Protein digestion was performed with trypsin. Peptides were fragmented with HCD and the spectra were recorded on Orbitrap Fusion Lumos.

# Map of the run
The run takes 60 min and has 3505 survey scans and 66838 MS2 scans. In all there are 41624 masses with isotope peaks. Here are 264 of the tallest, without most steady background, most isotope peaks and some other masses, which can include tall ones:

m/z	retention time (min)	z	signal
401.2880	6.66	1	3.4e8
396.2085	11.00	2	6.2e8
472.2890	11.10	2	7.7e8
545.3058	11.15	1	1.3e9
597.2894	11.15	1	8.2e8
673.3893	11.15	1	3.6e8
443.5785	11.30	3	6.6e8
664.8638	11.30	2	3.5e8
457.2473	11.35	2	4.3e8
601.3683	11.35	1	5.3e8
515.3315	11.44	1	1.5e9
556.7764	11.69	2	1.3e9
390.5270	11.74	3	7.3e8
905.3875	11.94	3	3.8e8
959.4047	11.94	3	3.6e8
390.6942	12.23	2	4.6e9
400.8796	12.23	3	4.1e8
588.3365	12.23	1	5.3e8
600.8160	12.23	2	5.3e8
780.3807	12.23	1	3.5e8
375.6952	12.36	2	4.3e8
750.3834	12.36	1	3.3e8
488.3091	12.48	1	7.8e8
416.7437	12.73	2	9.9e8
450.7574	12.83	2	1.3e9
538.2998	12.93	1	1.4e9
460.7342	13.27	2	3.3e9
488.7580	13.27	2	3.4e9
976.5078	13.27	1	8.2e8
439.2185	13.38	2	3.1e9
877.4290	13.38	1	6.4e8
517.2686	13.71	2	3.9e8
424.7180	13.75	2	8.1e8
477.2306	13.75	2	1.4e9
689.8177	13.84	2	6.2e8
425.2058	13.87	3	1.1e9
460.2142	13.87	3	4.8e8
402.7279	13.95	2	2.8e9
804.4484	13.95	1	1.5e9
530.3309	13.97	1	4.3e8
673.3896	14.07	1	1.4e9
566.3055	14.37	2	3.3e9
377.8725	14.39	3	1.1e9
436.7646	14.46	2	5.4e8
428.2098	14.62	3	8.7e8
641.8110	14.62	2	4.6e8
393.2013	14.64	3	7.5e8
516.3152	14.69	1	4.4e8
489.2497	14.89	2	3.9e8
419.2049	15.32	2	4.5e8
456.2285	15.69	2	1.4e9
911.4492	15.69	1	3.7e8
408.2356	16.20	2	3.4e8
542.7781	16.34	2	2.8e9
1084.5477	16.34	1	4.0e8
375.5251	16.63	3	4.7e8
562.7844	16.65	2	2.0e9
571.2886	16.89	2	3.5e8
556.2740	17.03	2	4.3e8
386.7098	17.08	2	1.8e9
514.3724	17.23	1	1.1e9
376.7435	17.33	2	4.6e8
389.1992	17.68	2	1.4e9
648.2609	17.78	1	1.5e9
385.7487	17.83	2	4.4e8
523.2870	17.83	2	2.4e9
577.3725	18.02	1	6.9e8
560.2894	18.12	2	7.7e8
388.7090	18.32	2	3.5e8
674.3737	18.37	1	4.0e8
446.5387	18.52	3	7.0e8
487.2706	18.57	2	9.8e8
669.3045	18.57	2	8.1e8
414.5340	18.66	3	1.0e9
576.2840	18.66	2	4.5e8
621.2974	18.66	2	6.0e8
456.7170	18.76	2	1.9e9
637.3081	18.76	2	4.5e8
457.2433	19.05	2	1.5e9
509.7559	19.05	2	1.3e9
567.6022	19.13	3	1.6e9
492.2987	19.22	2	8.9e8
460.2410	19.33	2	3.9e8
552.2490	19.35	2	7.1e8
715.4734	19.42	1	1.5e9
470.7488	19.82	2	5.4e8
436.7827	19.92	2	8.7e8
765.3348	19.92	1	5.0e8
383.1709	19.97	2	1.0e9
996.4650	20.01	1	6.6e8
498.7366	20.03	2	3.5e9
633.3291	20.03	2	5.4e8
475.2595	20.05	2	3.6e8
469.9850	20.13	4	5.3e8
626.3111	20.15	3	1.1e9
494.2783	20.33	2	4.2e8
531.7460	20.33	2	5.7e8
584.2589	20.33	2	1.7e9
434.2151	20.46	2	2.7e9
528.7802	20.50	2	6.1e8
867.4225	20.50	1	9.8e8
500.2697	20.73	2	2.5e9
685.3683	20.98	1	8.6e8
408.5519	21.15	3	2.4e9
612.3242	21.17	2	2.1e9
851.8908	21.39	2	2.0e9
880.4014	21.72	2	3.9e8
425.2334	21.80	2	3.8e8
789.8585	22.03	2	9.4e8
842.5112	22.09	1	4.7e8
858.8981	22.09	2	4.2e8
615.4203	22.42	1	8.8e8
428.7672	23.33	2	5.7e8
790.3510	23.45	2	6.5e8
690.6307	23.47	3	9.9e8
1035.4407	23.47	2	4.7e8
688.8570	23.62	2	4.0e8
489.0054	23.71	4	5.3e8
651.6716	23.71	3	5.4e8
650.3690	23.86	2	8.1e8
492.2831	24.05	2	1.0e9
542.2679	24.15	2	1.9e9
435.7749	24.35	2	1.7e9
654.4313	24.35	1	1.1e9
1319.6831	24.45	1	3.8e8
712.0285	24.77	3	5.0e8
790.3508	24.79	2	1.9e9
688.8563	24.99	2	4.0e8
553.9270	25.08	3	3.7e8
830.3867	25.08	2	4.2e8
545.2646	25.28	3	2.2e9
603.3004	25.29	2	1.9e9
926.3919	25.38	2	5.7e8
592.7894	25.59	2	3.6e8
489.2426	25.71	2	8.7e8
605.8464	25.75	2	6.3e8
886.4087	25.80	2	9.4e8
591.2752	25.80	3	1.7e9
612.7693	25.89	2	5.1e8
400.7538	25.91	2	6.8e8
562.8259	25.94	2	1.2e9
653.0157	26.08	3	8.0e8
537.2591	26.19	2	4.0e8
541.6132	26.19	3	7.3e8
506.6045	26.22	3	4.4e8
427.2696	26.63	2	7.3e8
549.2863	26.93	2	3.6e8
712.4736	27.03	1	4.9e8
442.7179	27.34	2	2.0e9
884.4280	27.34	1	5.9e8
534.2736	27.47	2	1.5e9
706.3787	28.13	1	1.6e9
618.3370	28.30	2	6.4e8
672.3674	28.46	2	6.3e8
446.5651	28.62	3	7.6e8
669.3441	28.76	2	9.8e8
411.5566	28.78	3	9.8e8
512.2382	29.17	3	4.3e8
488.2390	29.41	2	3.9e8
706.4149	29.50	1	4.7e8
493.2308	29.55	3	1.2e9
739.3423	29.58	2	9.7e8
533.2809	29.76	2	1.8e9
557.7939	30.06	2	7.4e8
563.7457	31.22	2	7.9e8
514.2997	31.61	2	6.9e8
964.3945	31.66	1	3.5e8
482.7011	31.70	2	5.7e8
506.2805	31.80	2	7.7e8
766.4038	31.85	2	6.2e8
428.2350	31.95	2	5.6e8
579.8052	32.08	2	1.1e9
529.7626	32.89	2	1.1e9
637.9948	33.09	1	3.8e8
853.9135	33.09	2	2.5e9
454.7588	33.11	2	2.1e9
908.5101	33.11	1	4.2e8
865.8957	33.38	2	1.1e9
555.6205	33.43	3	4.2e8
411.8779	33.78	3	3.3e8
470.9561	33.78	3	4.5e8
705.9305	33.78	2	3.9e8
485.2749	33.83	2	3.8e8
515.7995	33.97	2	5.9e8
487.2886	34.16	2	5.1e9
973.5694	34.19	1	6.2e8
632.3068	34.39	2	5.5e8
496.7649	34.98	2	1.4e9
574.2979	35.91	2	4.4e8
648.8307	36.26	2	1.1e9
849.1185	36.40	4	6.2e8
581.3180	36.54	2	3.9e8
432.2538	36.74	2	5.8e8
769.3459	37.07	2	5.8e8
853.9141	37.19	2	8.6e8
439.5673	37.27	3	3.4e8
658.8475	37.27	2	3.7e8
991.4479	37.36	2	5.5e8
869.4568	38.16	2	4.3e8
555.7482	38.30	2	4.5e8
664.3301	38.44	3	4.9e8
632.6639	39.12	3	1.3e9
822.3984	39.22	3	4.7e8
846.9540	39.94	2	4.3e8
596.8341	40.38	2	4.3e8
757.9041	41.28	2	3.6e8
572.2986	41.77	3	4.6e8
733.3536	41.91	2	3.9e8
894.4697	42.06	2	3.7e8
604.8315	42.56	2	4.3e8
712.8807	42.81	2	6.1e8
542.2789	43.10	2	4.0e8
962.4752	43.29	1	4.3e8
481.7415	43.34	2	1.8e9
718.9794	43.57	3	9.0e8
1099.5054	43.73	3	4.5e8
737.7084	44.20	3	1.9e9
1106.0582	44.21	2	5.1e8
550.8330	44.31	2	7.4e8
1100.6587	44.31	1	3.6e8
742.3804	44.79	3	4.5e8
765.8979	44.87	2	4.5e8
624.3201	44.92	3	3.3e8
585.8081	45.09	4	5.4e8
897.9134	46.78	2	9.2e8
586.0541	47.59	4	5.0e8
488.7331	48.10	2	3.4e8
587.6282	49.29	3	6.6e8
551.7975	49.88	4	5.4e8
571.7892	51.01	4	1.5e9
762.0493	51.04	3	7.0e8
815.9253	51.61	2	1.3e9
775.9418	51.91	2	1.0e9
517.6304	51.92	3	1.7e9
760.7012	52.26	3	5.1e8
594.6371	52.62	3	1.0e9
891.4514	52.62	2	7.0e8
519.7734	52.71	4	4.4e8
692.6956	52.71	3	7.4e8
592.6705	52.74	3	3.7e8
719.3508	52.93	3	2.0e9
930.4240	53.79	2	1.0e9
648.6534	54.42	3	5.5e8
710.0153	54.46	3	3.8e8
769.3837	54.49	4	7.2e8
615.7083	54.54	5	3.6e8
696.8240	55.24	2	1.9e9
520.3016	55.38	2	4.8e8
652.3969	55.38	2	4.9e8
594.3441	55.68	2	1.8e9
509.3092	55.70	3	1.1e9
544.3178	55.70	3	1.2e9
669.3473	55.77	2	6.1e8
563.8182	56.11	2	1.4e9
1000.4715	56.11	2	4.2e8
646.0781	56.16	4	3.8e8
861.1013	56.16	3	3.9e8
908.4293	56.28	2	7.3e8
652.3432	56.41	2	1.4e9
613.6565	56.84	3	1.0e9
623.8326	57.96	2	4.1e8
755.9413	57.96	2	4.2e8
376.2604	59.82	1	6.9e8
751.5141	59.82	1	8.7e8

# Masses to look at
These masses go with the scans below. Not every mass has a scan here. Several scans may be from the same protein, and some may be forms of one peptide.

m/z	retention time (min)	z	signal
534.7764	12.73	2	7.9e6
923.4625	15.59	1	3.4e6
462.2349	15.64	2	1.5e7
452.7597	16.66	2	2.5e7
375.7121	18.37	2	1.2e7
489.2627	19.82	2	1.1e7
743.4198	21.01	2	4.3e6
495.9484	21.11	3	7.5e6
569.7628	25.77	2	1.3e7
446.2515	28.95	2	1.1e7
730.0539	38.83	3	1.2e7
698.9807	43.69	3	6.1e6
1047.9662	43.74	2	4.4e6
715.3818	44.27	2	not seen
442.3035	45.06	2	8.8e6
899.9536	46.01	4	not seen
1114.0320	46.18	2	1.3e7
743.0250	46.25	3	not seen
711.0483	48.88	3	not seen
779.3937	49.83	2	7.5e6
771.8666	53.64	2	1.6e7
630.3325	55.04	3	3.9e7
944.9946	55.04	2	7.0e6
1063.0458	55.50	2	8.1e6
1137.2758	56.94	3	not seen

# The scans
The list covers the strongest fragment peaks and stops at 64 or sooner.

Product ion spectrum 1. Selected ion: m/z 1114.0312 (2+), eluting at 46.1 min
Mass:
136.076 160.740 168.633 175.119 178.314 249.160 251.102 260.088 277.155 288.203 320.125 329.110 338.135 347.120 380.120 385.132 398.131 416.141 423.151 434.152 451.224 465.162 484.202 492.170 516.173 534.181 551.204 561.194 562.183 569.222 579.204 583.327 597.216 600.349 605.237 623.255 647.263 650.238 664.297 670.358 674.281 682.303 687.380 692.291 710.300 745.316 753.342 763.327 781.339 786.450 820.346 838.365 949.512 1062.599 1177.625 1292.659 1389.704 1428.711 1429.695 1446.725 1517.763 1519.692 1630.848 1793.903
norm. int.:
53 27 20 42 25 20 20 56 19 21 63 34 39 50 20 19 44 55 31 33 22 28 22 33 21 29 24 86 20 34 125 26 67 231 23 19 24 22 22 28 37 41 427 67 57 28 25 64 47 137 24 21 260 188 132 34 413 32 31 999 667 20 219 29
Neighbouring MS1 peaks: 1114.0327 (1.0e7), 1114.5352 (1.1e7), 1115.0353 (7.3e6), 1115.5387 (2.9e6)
Interpretation: SGDSSYLAGPDDIYVSPSQIR, 99%
Peak labels: 136.076 (imm Y) | 175.119 (y_1) | 249.160 (YL-28 internal) | 251.102 (SY internal) | 260.088 (b_3) | 277.155 (YL internal) | 288.203 (y_2) | 320.125 (SSY-18 internal) | 329.110 (b_4-18) | 338.135 (SSY internal) | 347.120 (b_4) | 416.141 (b_5-18) | 434.152 (b_5) | 569.222 (a_6) | 579.204 (b_6-18) | 583.327 (y_5-17) | 597.216 (b_6) | 600.349 (y_5) | 670.358 (y_6-17) | 682.303 (a_7) | 687.380 (y_6) | 692.291 (b_7-18) | 710.300 (b_7) | 753.342 (a_8) | 763.327 (b_8-18) | 781.339 (b_8) | 786.450 (y_7) | 820.346 (b_9-18) | 838.365 (b_9) | 949.512 (y_8) | 1062.599 (y_9) | 1177.625 (y_10) | 1292.659 (y_11) | 1389.704 (y_12) | 1428.711 (y_13-18) | 1429.695 (y_13-17) | 1446.725 (y_13) | 1517.763 (y_14) | 1630.848 (y_15) | 1793.903 (y_16)

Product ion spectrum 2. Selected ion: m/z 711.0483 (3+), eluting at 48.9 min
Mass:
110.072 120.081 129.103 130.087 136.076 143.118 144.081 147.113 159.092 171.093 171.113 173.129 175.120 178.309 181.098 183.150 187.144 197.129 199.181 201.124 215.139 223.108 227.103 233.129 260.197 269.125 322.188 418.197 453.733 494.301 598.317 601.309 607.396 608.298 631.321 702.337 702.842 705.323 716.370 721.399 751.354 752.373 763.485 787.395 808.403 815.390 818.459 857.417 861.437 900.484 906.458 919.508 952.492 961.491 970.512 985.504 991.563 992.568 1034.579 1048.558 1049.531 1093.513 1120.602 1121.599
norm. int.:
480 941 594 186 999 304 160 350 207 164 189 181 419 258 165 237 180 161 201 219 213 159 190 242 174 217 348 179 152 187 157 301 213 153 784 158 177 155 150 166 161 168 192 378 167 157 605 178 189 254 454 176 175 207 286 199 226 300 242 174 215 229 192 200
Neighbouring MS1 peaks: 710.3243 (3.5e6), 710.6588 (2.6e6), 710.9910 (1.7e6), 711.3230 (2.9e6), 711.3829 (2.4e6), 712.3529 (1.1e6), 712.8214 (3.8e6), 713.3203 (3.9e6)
Interpretation: GLMAKPDGSIIETPITANFR, 90%
Peak labels: 120.081 (imm F) | 143.118 (a_2) | 171.113 (b_2) | 175.120 (y_1) | 322.188 (y_2) | 721.399 (y_6) | 752.373 (b_8-18) | 818.459 (y_7) | 857.417 (b_9) | 919.508 (y_8) | 952.492 (b_10-18) | 970.512 (b_10) | 1048.558 (y_9)

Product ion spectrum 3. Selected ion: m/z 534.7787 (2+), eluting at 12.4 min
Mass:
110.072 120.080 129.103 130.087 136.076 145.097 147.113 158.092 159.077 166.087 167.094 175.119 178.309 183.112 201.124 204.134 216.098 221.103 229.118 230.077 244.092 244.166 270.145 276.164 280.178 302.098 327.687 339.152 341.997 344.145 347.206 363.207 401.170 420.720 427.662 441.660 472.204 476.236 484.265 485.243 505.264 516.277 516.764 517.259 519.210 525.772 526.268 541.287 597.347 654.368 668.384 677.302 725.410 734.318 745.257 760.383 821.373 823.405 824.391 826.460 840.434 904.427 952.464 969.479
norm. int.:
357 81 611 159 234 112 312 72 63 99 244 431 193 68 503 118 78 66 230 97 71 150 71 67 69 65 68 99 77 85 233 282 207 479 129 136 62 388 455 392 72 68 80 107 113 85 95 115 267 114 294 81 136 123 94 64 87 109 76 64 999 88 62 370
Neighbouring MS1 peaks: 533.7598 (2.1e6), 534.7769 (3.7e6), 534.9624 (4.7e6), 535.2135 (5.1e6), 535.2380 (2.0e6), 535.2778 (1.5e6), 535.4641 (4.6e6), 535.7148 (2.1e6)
Interpretation: VED(cam)ALHATR, 65%
Peak labels: 110.072 (imm H) | 158.092 (y_1-17) | 175.119 (y_1) | 201.124 (a_2) | 216.098 (D(cam)A-28 internal) | 229.118 (b_2) | 244.092 (D(cam)A internal) | 276.164 (y_2) | 302.098 (ED(cam) internal) | 347.206 (y_3) | 401.170 (b_3) | 420.720 (y_7^2) | 472.204 (b_4) | 476.236 (y_8-18^2) | 484.265 (y_4) | 485.243 (y_8^2) | 525.772 (p-18^2) | 526.268 (p-17^2) | 597.347 (y_5) | 668.384 (y_6) | 823.405 (y_7-17) | 840.434 (y_7) | 952.464 (y_8-17) | 969.479 (y_8)

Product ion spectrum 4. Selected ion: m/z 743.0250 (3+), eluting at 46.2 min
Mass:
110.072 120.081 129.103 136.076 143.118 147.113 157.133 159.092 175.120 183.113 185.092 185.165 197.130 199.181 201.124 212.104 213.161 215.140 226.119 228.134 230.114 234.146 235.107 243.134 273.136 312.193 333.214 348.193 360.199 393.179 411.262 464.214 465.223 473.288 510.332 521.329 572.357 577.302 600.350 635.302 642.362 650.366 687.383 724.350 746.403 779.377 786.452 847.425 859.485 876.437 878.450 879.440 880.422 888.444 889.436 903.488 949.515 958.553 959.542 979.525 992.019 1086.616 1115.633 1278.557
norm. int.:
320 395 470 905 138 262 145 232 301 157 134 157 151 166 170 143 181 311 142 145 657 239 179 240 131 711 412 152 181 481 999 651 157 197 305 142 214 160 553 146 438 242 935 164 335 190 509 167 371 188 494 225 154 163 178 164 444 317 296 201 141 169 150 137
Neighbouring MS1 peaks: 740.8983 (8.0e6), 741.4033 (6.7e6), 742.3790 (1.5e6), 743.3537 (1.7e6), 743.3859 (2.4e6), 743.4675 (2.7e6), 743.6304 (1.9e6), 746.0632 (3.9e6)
The same neutral mass as scan 1, in a different charge state and at about the same time. Shared peaks include scan 1's y_1, y_5, y_6, y_7 and y_8.
Interpretation: SGDSSYLAGPDDIYVSPSQIR, 90%
Peak labels: 136.076 (imm Y) | 175.120 (y_1) | 226.119 (AGP internal) | 348.193 (YLA internal) | 600.350 (y_5) | 687.383 (y_6) | 786.452 (y_7) | 949.515 (y_8) | 1278.557 (b_13)

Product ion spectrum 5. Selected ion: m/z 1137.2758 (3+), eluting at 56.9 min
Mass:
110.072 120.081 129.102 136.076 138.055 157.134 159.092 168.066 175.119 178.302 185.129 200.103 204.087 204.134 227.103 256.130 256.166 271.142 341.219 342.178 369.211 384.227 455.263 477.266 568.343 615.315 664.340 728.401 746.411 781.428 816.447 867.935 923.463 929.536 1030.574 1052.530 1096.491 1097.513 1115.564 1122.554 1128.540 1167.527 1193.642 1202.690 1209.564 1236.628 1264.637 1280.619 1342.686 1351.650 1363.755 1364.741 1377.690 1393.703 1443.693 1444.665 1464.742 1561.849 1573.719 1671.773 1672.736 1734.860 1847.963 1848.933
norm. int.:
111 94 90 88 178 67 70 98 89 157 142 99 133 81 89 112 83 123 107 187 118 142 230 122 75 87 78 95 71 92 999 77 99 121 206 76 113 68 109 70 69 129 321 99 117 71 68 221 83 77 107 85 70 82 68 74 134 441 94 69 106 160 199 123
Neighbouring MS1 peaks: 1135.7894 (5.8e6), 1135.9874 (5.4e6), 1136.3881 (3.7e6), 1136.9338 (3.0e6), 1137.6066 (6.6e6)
Interpretation: IAAQAIASGEASGHLIEDIPTGIYTIPEISSVGK at M+1, 90%
Peak labels: 110.072 (imm H) | 129.102 (y_1-18) | 136.076 (imm Y) | 157.134 (a_2) | 185.129 (b_2) | 200.103 (AQ internal) | 204.134 (y_2) | 227.103 (PE internal) | 256.130 (PTG internal) | 256.166 (b_3) | 271.142 (AAQ internal) | 342.178 (AAQA internal) | 369.211 (IPTG internal) | 384.227 (b_4) | 455.263 (b_5) | 477.266 (y_5) | 568.343 (b_6) | 781.428 (y_15^2) | 816.447 (y_8) | 867.935 (b_18^2) | 929.536 (y_9) | 1030.574 (y_10) | 1052.530 (b_12-18) | 1193.642 (y_11) | 1236.628 (a_14) | 1264.637 (b_14) | 1363.755 (y_13) | 1377.690 (b_15) | 1561.849 (y_15) | 1734.860 (b_18) | 1847.963 (b_19)

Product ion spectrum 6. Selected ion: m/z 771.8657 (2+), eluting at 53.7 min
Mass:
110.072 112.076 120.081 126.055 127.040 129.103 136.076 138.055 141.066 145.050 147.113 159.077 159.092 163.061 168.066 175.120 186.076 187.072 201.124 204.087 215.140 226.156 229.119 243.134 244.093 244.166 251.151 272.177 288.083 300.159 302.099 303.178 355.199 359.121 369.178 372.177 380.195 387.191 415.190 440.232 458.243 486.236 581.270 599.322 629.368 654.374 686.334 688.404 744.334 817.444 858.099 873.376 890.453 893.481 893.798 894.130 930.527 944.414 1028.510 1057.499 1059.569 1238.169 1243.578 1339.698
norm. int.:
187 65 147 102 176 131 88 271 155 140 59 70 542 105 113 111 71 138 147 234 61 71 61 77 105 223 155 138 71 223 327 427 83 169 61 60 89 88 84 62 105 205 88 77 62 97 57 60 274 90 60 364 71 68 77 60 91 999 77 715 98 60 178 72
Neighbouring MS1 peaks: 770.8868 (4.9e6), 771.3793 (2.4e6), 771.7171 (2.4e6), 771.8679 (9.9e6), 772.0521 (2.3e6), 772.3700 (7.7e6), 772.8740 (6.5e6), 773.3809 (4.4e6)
Interpretation: ADLWLAEYYDQR, 99%
Peak labels: 136.076 (imm Y) | 159.077 (a_2) | 159.092 (imm W) | 175.120 (y_1) | 187.072 (b_2) | 201.124 (DL-28 internal) | 229.119 (DL internal) | 244.093 (DQ internal) | 300.159 (b_3) | 303.178 (y_2) | 458.243 (a_4) | 486.236 (b_4) | 581.270 (y_4) | 599.322 (b_5) | 744.334 (y_5) | 873.376 (y_6) | 944.414 (y_7) | 1057.499 (y_8) | 1243.578 (y_9)

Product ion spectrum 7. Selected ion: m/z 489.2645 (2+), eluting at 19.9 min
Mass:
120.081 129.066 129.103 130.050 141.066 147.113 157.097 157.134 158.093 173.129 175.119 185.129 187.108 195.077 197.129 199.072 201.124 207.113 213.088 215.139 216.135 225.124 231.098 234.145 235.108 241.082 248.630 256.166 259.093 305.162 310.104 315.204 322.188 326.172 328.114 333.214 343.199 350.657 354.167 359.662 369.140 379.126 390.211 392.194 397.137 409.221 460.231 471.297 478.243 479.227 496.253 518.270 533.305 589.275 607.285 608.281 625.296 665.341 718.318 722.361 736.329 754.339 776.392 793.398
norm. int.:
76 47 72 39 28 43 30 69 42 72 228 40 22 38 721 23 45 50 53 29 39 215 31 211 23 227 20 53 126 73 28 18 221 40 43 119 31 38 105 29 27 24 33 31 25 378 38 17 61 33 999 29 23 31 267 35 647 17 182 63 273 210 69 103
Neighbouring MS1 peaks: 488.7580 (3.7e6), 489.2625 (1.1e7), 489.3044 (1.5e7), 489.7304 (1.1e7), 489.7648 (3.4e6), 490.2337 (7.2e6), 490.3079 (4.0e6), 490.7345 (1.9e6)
Interpretation: ALAGFQGTGR, 90%
Peak labels: 120.081 (imm F) | 157.134 (a_2) | 158.093 (y_1-17) | 175.119 (y_1) | 185.129 (b_2) | 256.166 (b_3) | 390.211 (y_4) | 518.270 (y_5) | 665.341 (y_6) | 722.361 (y_7) | 793.398 (y_8)

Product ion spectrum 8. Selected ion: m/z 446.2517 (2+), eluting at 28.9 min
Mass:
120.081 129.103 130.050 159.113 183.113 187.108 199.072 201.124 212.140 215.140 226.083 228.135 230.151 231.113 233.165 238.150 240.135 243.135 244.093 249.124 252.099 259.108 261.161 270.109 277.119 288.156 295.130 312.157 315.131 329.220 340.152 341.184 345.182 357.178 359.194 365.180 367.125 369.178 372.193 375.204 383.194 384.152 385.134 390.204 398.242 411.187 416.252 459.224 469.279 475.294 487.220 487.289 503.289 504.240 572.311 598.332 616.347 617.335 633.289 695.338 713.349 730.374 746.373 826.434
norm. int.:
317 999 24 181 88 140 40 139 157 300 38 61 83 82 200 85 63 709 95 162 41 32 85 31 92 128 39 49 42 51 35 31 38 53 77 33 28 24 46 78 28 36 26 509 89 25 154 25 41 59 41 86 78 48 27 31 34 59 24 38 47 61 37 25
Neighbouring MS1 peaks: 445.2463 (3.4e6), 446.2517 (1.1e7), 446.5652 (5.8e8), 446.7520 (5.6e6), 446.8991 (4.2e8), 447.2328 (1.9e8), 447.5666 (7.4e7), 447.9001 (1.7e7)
Interpretation: not identified

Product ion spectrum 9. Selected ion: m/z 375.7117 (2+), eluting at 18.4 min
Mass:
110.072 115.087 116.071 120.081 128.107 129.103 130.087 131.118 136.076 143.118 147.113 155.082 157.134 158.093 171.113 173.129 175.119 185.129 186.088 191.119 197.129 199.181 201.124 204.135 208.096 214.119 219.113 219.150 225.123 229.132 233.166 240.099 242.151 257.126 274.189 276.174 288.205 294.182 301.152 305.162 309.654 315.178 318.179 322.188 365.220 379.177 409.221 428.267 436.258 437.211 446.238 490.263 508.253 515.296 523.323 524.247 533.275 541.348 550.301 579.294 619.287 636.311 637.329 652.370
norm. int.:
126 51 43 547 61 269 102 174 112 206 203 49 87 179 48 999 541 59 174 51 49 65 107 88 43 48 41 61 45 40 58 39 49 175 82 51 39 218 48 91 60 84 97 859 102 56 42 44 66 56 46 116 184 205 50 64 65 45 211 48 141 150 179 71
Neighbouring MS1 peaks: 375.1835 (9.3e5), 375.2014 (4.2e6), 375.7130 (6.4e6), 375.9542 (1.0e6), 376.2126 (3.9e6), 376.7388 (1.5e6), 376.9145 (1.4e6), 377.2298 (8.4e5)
Interpretation: SINAAFK, 80%
Peak labels: 120.081 (imm F) | 129.103 (y_1-18) | 130.087 (y_1-17) | 147.113 (y_1) | 173.129 (a_2) | 201.124 (b_2) | 257.126 (NAA internal) | 276.174 (y_2-18) | 294.182 (y_2) | 365.220 (y_3) | 436.258 (y_4) | 533.275 (y_5-17) | 550.301 (y_5)

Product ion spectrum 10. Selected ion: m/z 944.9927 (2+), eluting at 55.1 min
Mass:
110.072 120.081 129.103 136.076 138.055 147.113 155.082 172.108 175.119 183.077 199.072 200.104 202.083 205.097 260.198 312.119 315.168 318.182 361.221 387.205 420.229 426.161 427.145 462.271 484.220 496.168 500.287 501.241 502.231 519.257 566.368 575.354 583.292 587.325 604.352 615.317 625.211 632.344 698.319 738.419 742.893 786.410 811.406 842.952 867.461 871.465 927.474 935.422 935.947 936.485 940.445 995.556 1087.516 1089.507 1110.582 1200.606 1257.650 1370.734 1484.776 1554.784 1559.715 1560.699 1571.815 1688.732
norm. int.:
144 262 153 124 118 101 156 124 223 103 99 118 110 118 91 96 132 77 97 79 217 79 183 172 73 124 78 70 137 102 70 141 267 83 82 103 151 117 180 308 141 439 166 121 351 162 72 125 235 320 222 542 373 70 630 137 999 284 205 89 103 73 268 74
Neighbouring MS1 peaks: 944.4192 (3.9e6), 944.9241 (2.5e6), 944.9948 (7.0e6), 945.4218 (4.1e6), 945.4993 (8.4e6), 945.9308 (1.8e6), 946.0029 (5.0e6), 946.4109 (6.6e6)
Interpretation: FGISNLFDKEYLTSVR, 99%
Peak labels: 120.081 (imm F) | 136.076 (imm Y) | 175.119 (y_1) | 202.083 (SN internal) | 205.097 (b_2) | 315.168 (ISN internal) | 318.182 (b_3) | 361.221 (y_3) | 387.205 (b_4-18) | 462.271 (y_4) | 502.231 (b_5-17) | 519.257 (b_5) | 575.354 (y_5) | 615.317 (b_6-17) | 632.344 (b_6) | 738.419 (y_6) | 742.893 (y_12^2) | 786.410 (y_13^2) | 842.952 (y_14^2) | 867.461 (y_7) | 871.465 (y_15^2) | 936.485 (p-17^2) | 995.556 (y_8) | 1110.582 (y_9) | 1257.650 (y_10) | 1370.734 (y_11) | 1484.776 (y_12) | 1554.784 (y_13-17) | 1571.815 (y_13)

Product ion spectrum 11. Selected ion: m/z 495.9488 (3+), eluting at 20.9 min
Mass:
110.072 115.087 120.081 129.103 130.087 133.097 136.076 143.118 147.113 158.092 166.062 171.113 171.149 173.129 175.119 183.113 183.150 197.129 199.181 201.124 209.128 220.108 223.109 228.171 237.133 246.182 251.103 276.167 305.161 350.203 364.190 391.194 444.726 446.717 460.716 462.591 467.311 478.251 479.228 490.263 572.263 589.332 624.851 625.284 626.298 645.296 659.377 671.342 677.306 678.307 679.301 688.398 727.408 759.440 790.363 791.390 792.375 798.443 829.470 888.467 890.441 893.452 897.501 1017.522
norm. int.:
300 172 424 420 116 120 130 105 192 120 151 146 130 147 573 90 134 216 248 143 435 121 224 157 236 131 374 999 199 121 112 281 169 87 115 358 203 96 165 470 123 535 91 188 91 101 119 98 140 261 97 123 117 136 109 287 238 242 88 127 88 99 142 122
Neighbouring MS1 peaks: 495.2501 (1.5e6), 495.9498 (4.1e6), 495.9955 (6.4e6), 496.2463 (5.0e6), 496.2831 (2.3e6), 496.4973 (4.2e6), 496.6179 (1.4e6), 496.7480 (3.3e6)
Interpretation: no confident match

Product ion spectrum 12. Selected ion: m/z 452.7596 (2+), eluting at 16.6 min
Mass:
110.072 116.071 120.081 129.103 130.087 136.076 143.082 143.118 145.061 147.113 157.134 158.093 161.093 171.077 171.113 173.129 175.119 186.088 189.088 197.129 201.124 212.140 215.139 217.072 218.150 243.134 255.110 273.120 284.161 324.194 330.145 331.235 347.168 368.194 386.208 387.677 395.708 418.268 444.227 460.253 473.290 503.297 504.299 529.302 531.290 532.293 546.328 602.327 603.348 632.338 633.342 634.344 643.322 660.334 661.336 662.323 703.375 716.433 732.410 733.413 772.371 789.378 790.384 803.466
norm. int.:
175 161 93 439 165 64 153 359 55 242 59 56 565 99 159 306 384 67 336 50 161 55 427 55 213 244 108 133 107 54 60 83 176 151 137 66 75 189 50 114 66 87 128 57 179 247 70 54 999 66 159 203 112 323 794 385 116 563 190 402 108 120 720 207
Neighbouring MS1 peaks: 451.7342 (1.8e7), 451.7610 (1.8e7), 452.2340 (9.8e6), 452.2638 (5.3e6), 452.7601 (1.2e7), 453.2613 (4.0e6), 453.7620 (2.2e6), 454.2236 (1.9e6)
Interpretation: TSLGQSIAK, 99%
Peak labels: 129.103 (y_1-18) | 130.087 (y_1-17) | 147.113 (y_1) | 161.093 (a_2) | 171.077 (b_2-18) | 189.088 (b_2) | 201.124 (y_2-17) | 218.150 (y_2) | 255.110 (GQS-18 internal) | 273.120 (GQS internal) | 284.161 (b_3-18) | 331.235 (y_3) | 386.208 (SLGQ internal) | 418.268 (y_4) | 529.302 (y_5-17) | 546.328 (y_5) | 603.348 (y_6) | 716.433 (y_7) | 803.466 (y_8)

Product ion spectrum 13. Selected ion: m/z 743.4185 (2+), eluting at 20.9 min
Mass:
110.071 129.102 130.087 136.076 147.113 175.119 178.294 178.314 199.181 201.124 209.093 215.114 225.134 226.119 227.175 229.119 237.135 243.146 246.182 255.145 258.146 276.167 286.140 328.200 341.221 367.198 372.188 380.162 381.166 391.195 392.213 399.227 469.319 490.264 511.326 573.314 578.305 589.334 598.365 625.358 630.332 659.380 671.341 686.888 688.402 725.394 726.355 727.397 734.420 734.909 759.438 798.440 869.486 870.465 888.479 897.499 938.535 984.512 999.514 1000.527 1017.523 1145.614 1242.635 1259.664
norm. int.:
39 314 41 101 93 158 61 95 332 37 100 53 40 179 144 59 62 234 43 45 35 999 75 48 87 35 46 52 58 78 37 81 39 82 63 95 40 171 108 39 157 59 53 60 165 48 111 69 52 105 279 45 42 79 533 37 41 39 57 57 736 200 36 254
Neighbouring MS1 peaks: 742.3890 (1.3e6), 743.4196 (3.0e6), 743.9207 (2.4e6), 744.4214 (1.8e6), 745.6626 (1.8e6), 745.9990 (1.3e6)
Interpretation: no confident match

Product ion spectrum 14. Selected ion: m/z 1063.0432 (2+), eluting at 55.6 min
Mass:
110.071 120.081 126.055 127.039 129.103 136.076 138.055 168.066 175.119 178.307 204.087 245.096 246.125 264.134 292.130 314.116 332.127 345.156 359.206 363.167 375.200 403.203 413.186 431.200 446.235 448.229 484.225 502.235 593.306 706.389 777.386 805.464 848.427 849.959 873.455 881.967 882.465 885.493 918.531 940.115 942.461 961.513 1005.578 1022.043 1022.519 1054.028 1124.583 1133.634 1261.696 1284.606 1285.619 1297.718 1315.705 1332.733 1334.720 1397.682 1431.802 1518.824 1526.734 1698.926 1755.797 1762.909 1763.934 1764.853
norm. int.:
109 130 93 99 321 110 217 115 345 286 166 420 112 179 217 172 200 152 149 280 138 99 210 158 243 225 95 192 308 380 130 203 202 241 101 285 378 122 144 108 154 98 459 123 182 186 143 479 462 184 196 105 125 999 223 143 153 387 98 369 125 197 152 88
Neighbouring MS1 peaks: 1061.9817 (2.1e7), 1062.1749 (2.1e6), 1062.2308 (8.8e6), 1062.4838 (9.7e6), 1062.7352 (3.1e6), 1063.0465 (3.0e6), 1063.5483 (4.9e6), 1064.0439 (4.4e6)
Interpretation: QYAPM(ox)SVAQQSLVLFAAER, 99%
Peak labels: 120.081 (imm F) | 136.076 (imm Y) | 175.119 (y_1) | 245.096 (PM(ox) internal) | 264.134 (a_2) | 292.130 (b_2) | 314.116 (PM(ox)S-18 internal) | 332.127 (PM(ox)S internal) | 345.156 (b_3-18) | 363.167 (b_3) | 375.200 (y_3) | 431.200 (PM(ox)SV internal) | 446.235 (y_4) | 502.235 (PM(ox)SVA internal) | 593.306 (y_5) | 706.389 (y_6) | 805.464 (y_7) | 873.455 (y_16-17^2) | 881.967 (y_16^2) | 882.465 (y_16^2 iso1) | 1005.578 (y_9) | 1133.634 (y_10) | 1261.696 (y_11) | 1315.705 (y_12-17) | 1332.733 (y_12) | 1431.802 (y_13) | 1518.824 (y_14) | 1698.926 (y_16-64) | 1762.909 (y_16)
Probably mixed in: IEKNNELC(cam)YLATIDWSR (2+), giving 448.229 (y_3) | 777.386 (y_6) | 848.427 (y_7) | 961.513 (y_8) | 1124.583 (y_9) | 1284.606 (y_10) | 1526.734 (y_12)

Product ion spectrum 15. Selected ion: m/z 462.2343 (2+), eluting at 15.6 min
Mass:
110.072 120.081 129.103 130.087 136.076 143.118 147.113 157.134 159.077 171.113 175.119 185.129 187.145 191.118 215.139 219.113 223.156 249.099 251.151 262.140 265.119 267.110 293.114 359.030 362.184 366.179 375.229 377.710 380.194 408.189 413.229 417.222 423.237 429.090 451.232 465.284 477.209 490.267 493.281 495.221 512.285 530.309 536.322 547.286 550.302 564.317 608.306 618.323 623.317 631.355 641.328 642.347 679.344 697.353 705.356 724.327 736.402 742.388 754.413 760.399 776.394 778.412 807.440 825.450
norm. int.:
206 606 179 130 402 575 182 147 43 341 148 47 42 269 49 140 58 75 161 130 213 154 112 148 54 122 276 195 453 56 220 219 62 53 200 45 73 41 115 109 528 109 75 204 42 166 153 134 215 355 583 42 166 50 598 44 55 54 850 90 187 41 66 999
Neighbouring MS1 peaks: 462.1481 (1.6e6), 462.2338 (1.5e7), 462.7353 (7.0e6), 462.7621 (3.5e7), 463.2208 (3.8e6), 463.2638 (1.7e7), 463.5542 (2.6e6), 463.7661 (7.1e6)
Interpretation: FASAGDVTR, 99%
Peak labels: 120.081 (imm F) | 175.119 (y_1) | 191.118 (a_2) | 219.113 (b_2) | 490.267 (y_4) | 547.286 (y_5) | 618.323 (y_6) | 705.356 (y_7) | 776.394 (y_8)
Probably mixed in: VAIEHLDK (2+), giving 147.113 (y_1) | 171.113 (b_2) | 262.140 (y_2) | 512.285 (y_4) | 550.302 (b_5) | 641.328 (y_5) | 754.413 (y_6) | 778.412 (b_7) | 825.450 (y_7)

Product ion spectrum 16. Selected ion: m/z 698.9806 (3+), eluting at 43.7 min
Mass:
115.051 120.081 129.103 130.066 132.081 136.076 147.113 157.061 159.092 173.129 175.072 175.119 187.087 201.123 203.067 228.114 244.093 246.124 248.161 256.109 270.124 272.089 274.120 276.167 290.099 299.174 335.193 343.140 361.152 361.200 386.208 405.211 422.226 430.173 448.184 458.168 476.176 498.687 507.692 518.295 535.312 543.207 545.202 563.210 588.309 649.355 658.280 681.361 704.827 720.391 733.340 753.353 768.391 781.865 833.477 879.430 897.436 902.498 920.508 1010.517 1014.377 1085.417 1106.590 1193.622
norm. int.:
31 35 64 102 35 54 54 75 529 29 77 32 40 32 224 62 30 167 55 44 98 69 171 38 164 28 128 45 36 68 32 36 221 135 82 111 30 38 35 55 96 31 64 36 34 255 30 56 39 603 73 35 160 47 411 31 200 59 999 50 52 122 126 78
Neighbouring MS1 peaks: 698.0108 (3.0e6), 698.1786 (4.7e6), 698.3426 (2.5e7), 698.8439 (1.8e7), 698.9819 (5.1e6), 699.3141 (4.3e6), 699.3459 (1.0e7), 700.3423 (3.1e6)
Interpretation: DSGHGTEGGSEAIESYLETR, 99%
Peak labels: 136.076 (imm Y) | 175.072 (a_2) | 175.119 (y_1) | 203.067 (b_2) | 276.167 (y_2) | 405.211 (y_3) | 498.687 (b_11-18^2) | 507.692 (b_11^2) | 518.295 (y_4) | 543.207 (b_12^2) | 681.361 (y_5) | 768.391 (y_6) | 879.430 (y_7-18) | 897.436 (y_7) | 1010.517 (y_8) | 1014.377 (b_11) | 1085.417 (b_12)
Probably mixed in: SDSWSLANLSSTK (2+), giving 147.113 (y_1) | 248.161 (y_2) | 290.099 (b_3) | 335.193 (y_3) | 422.226 (y_4) | 476.176 (b_4) | 535.312 (y_5) | 563.210 (b_5) | 649.355 (y_6) | 720.391 (y_7) | 833.477 (y_8) | 920.508 (y_9) | 1106.590 (y_10) | 1193.622 (y_11)

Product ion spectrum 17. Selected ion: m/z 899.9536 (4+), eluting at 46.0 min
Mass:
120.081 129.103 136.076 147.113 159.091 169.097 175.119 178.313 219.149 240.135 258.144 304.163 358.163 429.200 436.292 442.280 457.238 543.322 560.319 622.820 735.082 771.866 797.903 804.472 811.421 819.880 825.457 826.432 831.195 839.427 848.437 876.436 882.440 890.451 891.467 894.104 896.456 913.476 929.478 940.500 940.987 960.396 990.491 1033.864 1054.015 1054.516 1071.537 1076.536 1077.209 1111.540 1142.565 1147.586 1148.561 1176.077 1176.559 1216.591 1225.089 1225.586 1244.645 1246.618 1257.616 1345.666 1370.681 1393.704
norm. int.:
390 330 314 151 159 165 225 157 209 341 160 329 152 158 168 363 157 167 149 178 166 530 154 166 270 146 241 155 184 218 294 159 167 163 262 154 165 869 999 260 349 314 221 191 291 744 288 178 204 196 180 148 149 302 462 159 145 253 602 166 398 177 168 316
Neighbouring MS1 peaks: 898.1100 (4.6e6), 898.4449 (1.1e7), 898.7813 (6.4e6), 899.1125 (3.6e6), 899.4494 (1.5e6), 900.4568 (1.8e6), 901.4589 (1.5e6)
Interpretation: unknown

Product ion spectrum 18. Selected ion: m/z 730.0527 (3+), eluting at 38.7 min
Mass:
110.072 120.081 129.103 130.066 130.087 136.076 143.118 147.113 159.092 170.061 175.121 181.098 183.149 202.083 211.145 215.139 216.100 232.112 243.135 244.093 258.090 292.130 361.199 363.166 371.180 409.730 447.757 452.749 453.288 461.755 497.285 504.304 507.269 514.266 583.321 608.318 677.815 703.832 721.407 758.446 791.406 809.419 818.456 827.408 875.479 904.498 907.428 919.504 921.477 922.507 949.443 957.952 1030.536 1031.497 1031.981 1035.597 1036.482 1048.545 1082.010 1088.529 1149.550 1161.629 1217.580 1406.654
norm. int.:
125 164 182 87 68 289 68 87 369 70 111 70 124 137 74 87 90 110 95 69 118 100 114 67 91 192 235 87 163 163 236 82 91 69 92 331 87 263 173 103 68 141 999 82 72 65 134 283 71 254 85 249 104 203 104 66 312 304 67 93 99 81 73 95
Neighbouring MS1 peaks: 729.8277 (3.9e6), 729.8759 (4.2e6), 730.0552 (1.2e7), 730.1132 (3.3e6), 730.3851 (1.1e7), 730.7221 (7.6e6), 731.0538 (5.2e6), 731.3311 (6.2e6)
Interpretation: (cam)-GLMAKPDGSIIETPITANFR, 20% / GLMAKPD(cam)GSIIETPITANFR, 10%
These differ only in where the modification sits.
Peak labels under the best match: 120.081 (imm F) | 175.121 (y_1) | 409.730 (y_7^2) | 507.269 (y_4) | 514.266 (b_10^2) | 608.318 (y_5) | 721.407 (y_6) | 818.456 (y_7) | 827.408 (b_8) | 919.504 (y_8) | 1030.536 (y_9-18) | 1048.545 (y_9) | 1161.629 (y_10)

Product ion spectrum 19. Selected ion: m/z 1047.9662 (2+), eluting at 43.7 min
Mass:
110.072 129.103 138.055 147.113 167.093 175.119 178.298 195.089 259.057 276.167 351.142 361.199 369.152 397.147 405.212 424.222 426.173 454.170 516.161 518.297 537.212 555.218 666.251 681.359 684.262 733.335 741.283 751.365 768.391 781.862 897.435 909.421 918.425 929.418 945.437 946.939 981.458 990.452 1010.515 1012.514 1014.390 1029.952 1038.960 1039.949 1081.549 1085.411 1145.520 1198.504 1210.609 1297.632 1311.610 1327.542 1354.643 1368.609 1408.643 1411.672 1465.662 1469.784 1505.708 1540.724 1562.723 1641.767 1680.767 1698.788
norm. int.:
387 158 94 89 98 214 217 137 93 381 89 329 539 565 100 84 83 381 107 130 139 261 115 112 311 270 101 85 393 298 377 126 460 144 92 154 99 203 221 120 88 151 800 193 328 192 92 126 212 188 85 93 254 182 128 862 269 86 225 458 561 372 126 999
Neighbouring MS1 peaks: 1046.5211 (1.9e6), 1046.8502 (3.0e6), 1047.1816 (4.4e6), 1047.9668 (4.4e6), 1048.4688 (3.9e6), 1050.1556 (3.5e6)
The same neutral mass as scan 16, at another charge and at about the same time. Shared peaks include scan 16's y_1, y_2, y_3, y_4, y_5, y_6, y_7 and y_8.
Interpretation: DSGHGTEGGSEAIESYLETR, 99%
Peak labels: 110.072 (imm H) | 167.093 (GH-28 internal) | 175.119 (y_1) | 195.089 (GH internal) | 276.167 (y_2) | 369.152 (a_4) | 397.147 (b_4) | 405.212 (y_3) | 426.173 (a_5) | 454.170 (b_5) | 518.297 (y_4) | 537.212 (b_6-18) | 555.218 (b_6) | 666.251 (b_7-18) | 681.359 (y_5) | 684.262 (b_7) | 741.283 (b_8) | 751.365 (y_6-17) | 768.391 (y_6) | 897.435 (y_7) | 909.421 (y_17-18^2) | 918.425 (y_17^2) | 946.939 (y_18^2) | 981.458 (y_19-18^2) | 990.452 (y_19^2) | 1010.515 (y_8) | 1014.390 (b_11) | 1038.960 (p-18^2) | 1081.549 (y_9) | 1085.411 (b_12) | 1198.504 (b_13) | 1210.609 (y_10) | 1297.632 (y_11) | 1327.542 (b_14) | 1354.643 (y_12) | 1411.672 (y_13) | 1540.724 (y_14) | 1641.767 (y_15) | 1680.767 (y_16-18) | 1698.788 (y_16)

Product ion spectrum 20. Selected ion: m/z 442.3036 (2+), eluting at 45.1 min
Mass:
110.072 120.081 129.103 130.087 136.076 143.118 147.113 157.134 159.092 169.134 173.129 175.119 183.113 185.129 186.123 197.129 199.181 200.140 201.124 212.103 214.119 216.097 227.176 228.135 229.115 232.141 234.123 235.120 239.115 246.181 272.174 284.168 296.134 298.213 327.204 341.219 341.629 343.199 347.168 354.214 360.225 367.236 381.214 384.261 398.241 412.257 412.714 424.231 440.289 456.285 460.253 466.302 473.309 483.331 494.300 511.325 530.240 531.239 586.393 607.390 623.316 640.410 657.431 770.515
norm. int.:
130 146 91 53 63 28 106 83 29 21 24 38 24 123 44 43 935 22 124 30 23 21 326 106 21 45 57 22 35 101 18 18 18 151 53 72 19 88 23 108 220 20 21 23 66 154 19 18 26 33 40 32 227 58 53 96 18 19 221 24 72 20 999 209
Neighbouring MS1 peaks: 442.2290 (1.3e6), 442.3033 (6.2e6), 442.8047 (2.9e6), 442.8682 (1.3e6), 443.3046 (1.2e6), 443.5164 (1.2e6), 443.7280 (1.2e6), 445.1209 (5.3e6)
Interpretation: LLALLNVK, 99%
Peak labels: 129.103 (y_1-18) | 130.087 (y_1-17) | 147.113 (y_1) | 157.134 (LA-28 internal) | 185.129 (LA internal) | 186.123 (NV-28 internal) | 199.181 (a_2) | 200.140 (LN-28 internal) | 214.119 (NV internal) | 227.176 (b_2) | 228.135 (LN internal) | 246.181 (y_2) | 298.213 (b_3) | 327.204 (LNV internal) | 341.219 (LLN internal) | 343.199 (y_3-17) | 360.225 (y_3) | 412.257 (ALLN internal) | 440.289 (LLNV internal) | 456.285 (y_4-17) | 473.309 (y_4) | 586.393 (y_5) | 640.410 (y_6-17) | 657.431 (y_6) | 770.515 (y_7)

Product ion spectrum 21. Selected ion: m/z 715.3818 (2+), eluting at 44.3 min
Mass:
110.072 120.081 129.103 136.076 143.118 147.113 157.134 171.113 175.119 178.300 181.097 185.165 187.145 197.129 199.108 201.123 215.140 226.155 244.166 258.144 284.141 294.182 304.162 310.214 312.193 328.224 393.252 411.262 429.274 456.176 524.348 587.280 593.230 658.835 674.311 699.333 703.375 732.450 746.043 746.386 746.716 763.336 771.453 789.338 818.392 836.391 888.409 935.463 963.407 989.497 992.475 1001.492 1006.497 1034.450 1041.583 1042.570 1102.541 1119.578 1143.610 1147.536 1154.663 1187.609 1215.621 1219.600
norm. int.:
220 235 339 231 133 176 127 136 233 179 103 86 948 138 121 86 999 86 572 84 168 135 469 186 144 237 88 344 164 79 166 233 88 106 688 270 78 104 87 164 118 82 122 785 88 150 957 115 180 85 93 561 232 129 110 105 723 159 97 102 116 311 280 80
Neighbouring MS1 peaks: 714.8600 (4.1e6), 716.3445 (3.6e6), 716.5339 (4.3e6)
Interpretation: TLLTLVDSPADER, 99%
Peak labels: 175.119 (y_1) | 187.145 (a_2) | 197.129 (b_2-18) | 215.140 (b_2) | 304.162 (y_2) | 310.214 (b_3-18) | 328.224 (b_3) | 411.262 (b_4-18) | 429.274 (b_4) | 524.348 (b_5-18) | 587.280 (y_5) | 674.311 (y_6) | 789.338 (y_7) | 888.409 (y_8) | 1001.492 (y_9) | 1102.541 (y_10) | 1215.621 (y_11)

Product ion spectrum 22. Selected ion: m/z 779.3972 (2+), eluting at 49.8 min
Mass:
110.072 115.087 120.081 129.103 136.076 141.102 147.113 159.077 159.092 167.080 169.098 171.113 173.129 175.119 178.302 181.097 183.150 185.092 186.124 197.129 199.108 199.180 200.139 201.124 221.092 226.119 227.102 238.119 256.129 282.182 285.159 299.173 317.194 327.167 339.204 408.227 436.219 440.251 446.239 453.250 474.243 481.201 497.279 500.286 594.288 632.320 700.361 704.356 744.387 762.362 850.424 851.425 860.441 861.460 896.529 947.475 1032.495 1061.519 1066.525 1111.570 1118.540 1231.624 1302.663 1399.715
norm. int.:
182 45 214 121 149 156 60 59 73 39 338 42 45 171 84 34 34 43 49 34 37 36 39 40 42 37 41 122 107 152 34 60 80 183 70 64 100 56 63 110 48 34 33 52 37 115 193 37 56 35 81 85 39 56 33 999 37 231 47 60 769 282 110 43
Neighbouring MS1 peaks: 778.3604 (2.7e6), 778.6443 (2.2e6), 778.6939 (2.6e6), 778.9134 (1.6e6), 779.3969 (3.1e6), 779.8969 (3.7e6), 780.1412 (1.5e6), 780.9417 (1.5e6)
Interpretation: ASPALGNPAFWEAAR, 99%
Peak labels: 120.081 (imm F) | 141.102 (PA-28 internal) | 159.077 (b_2) | 159.092 (imm W) | 167.080 (SP-18 internal) | 169.098 (PA internal) | 171.113 (LG internal) | 175.119 (y_1) | 185.092 (SP internal) | 238.119 (b_3-18) | 256.129 (b_3) | 282.182 (PAL internal) | 285.159 (LGN internal) | 299.173 (a_4) | 317.194 (y_3) | 327.167 (b_4) | 339.204 (PALG internal) | 440.251 (b_5) | 446.239 (y_4) | 453.250 (PALGN internal) | 474.243 (y_8^2) | 594.288 (b_7-17) | 632.320 (y_5) | 700.361 (y_13^2) | 762.362 (y_6-17) | 850.424 (y_7) | 851.425 (y_7 iso1) | 947.475 (y_8) | 1061.519 (y_9) | 1118.540 (y_10) | 1231.624 (y_11) | 1302.663 (y_12) | 1399.715 (y_13)

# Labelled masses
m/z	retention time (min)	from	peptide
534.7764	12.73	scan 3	VED(cam)ALHATR (uncertain)
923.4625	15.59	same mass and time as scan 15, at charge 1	FASAGDVTR
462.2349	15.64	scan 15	FASAGDVTR
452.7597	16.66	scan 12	TSLGQSIAK
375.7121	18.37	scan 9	SINAAFK (uncertain)
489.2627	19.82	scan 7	ALAGFQGTGR
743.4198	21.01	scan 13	no label
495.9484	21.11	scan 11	no label
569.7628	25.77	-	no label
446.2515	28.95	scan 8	no label
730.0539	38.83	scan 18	(cam)-GLMAKPDGSIIETPITANFR (only a guess)
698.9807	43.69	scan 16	DSGHGTEGGSEAIESYLETR
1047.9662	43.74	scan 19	DSGHGTEGGSEAIESYLETR
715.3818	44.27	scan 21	TLLTLVDSPADER
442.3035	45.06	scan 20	LLALLNVK
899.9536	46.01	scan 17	no label
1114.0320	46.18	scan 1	SGDSSYLAGPDDIYVSPSQIR
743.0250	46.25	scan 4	SGDSSYLAGPDDIYVSPSQIR
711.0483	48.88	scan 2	GLMAKPDGSIIETPITANFR
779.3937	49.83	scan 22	ASPALGNPAFWEAAR
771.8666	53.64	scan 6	ADLWLAEYYDQR
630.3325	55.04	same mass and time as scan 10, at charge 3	FGISNLFDKEYLTSVR
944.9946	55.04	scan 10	FGISNLFDKEYLTSVR
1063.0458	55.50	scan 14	QYAPM(ox)SVAQQSLVLFAAER
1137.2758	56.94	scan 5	IAAQAIASGEASGHLIEDIPTGIYTIPEISSVGK at M+1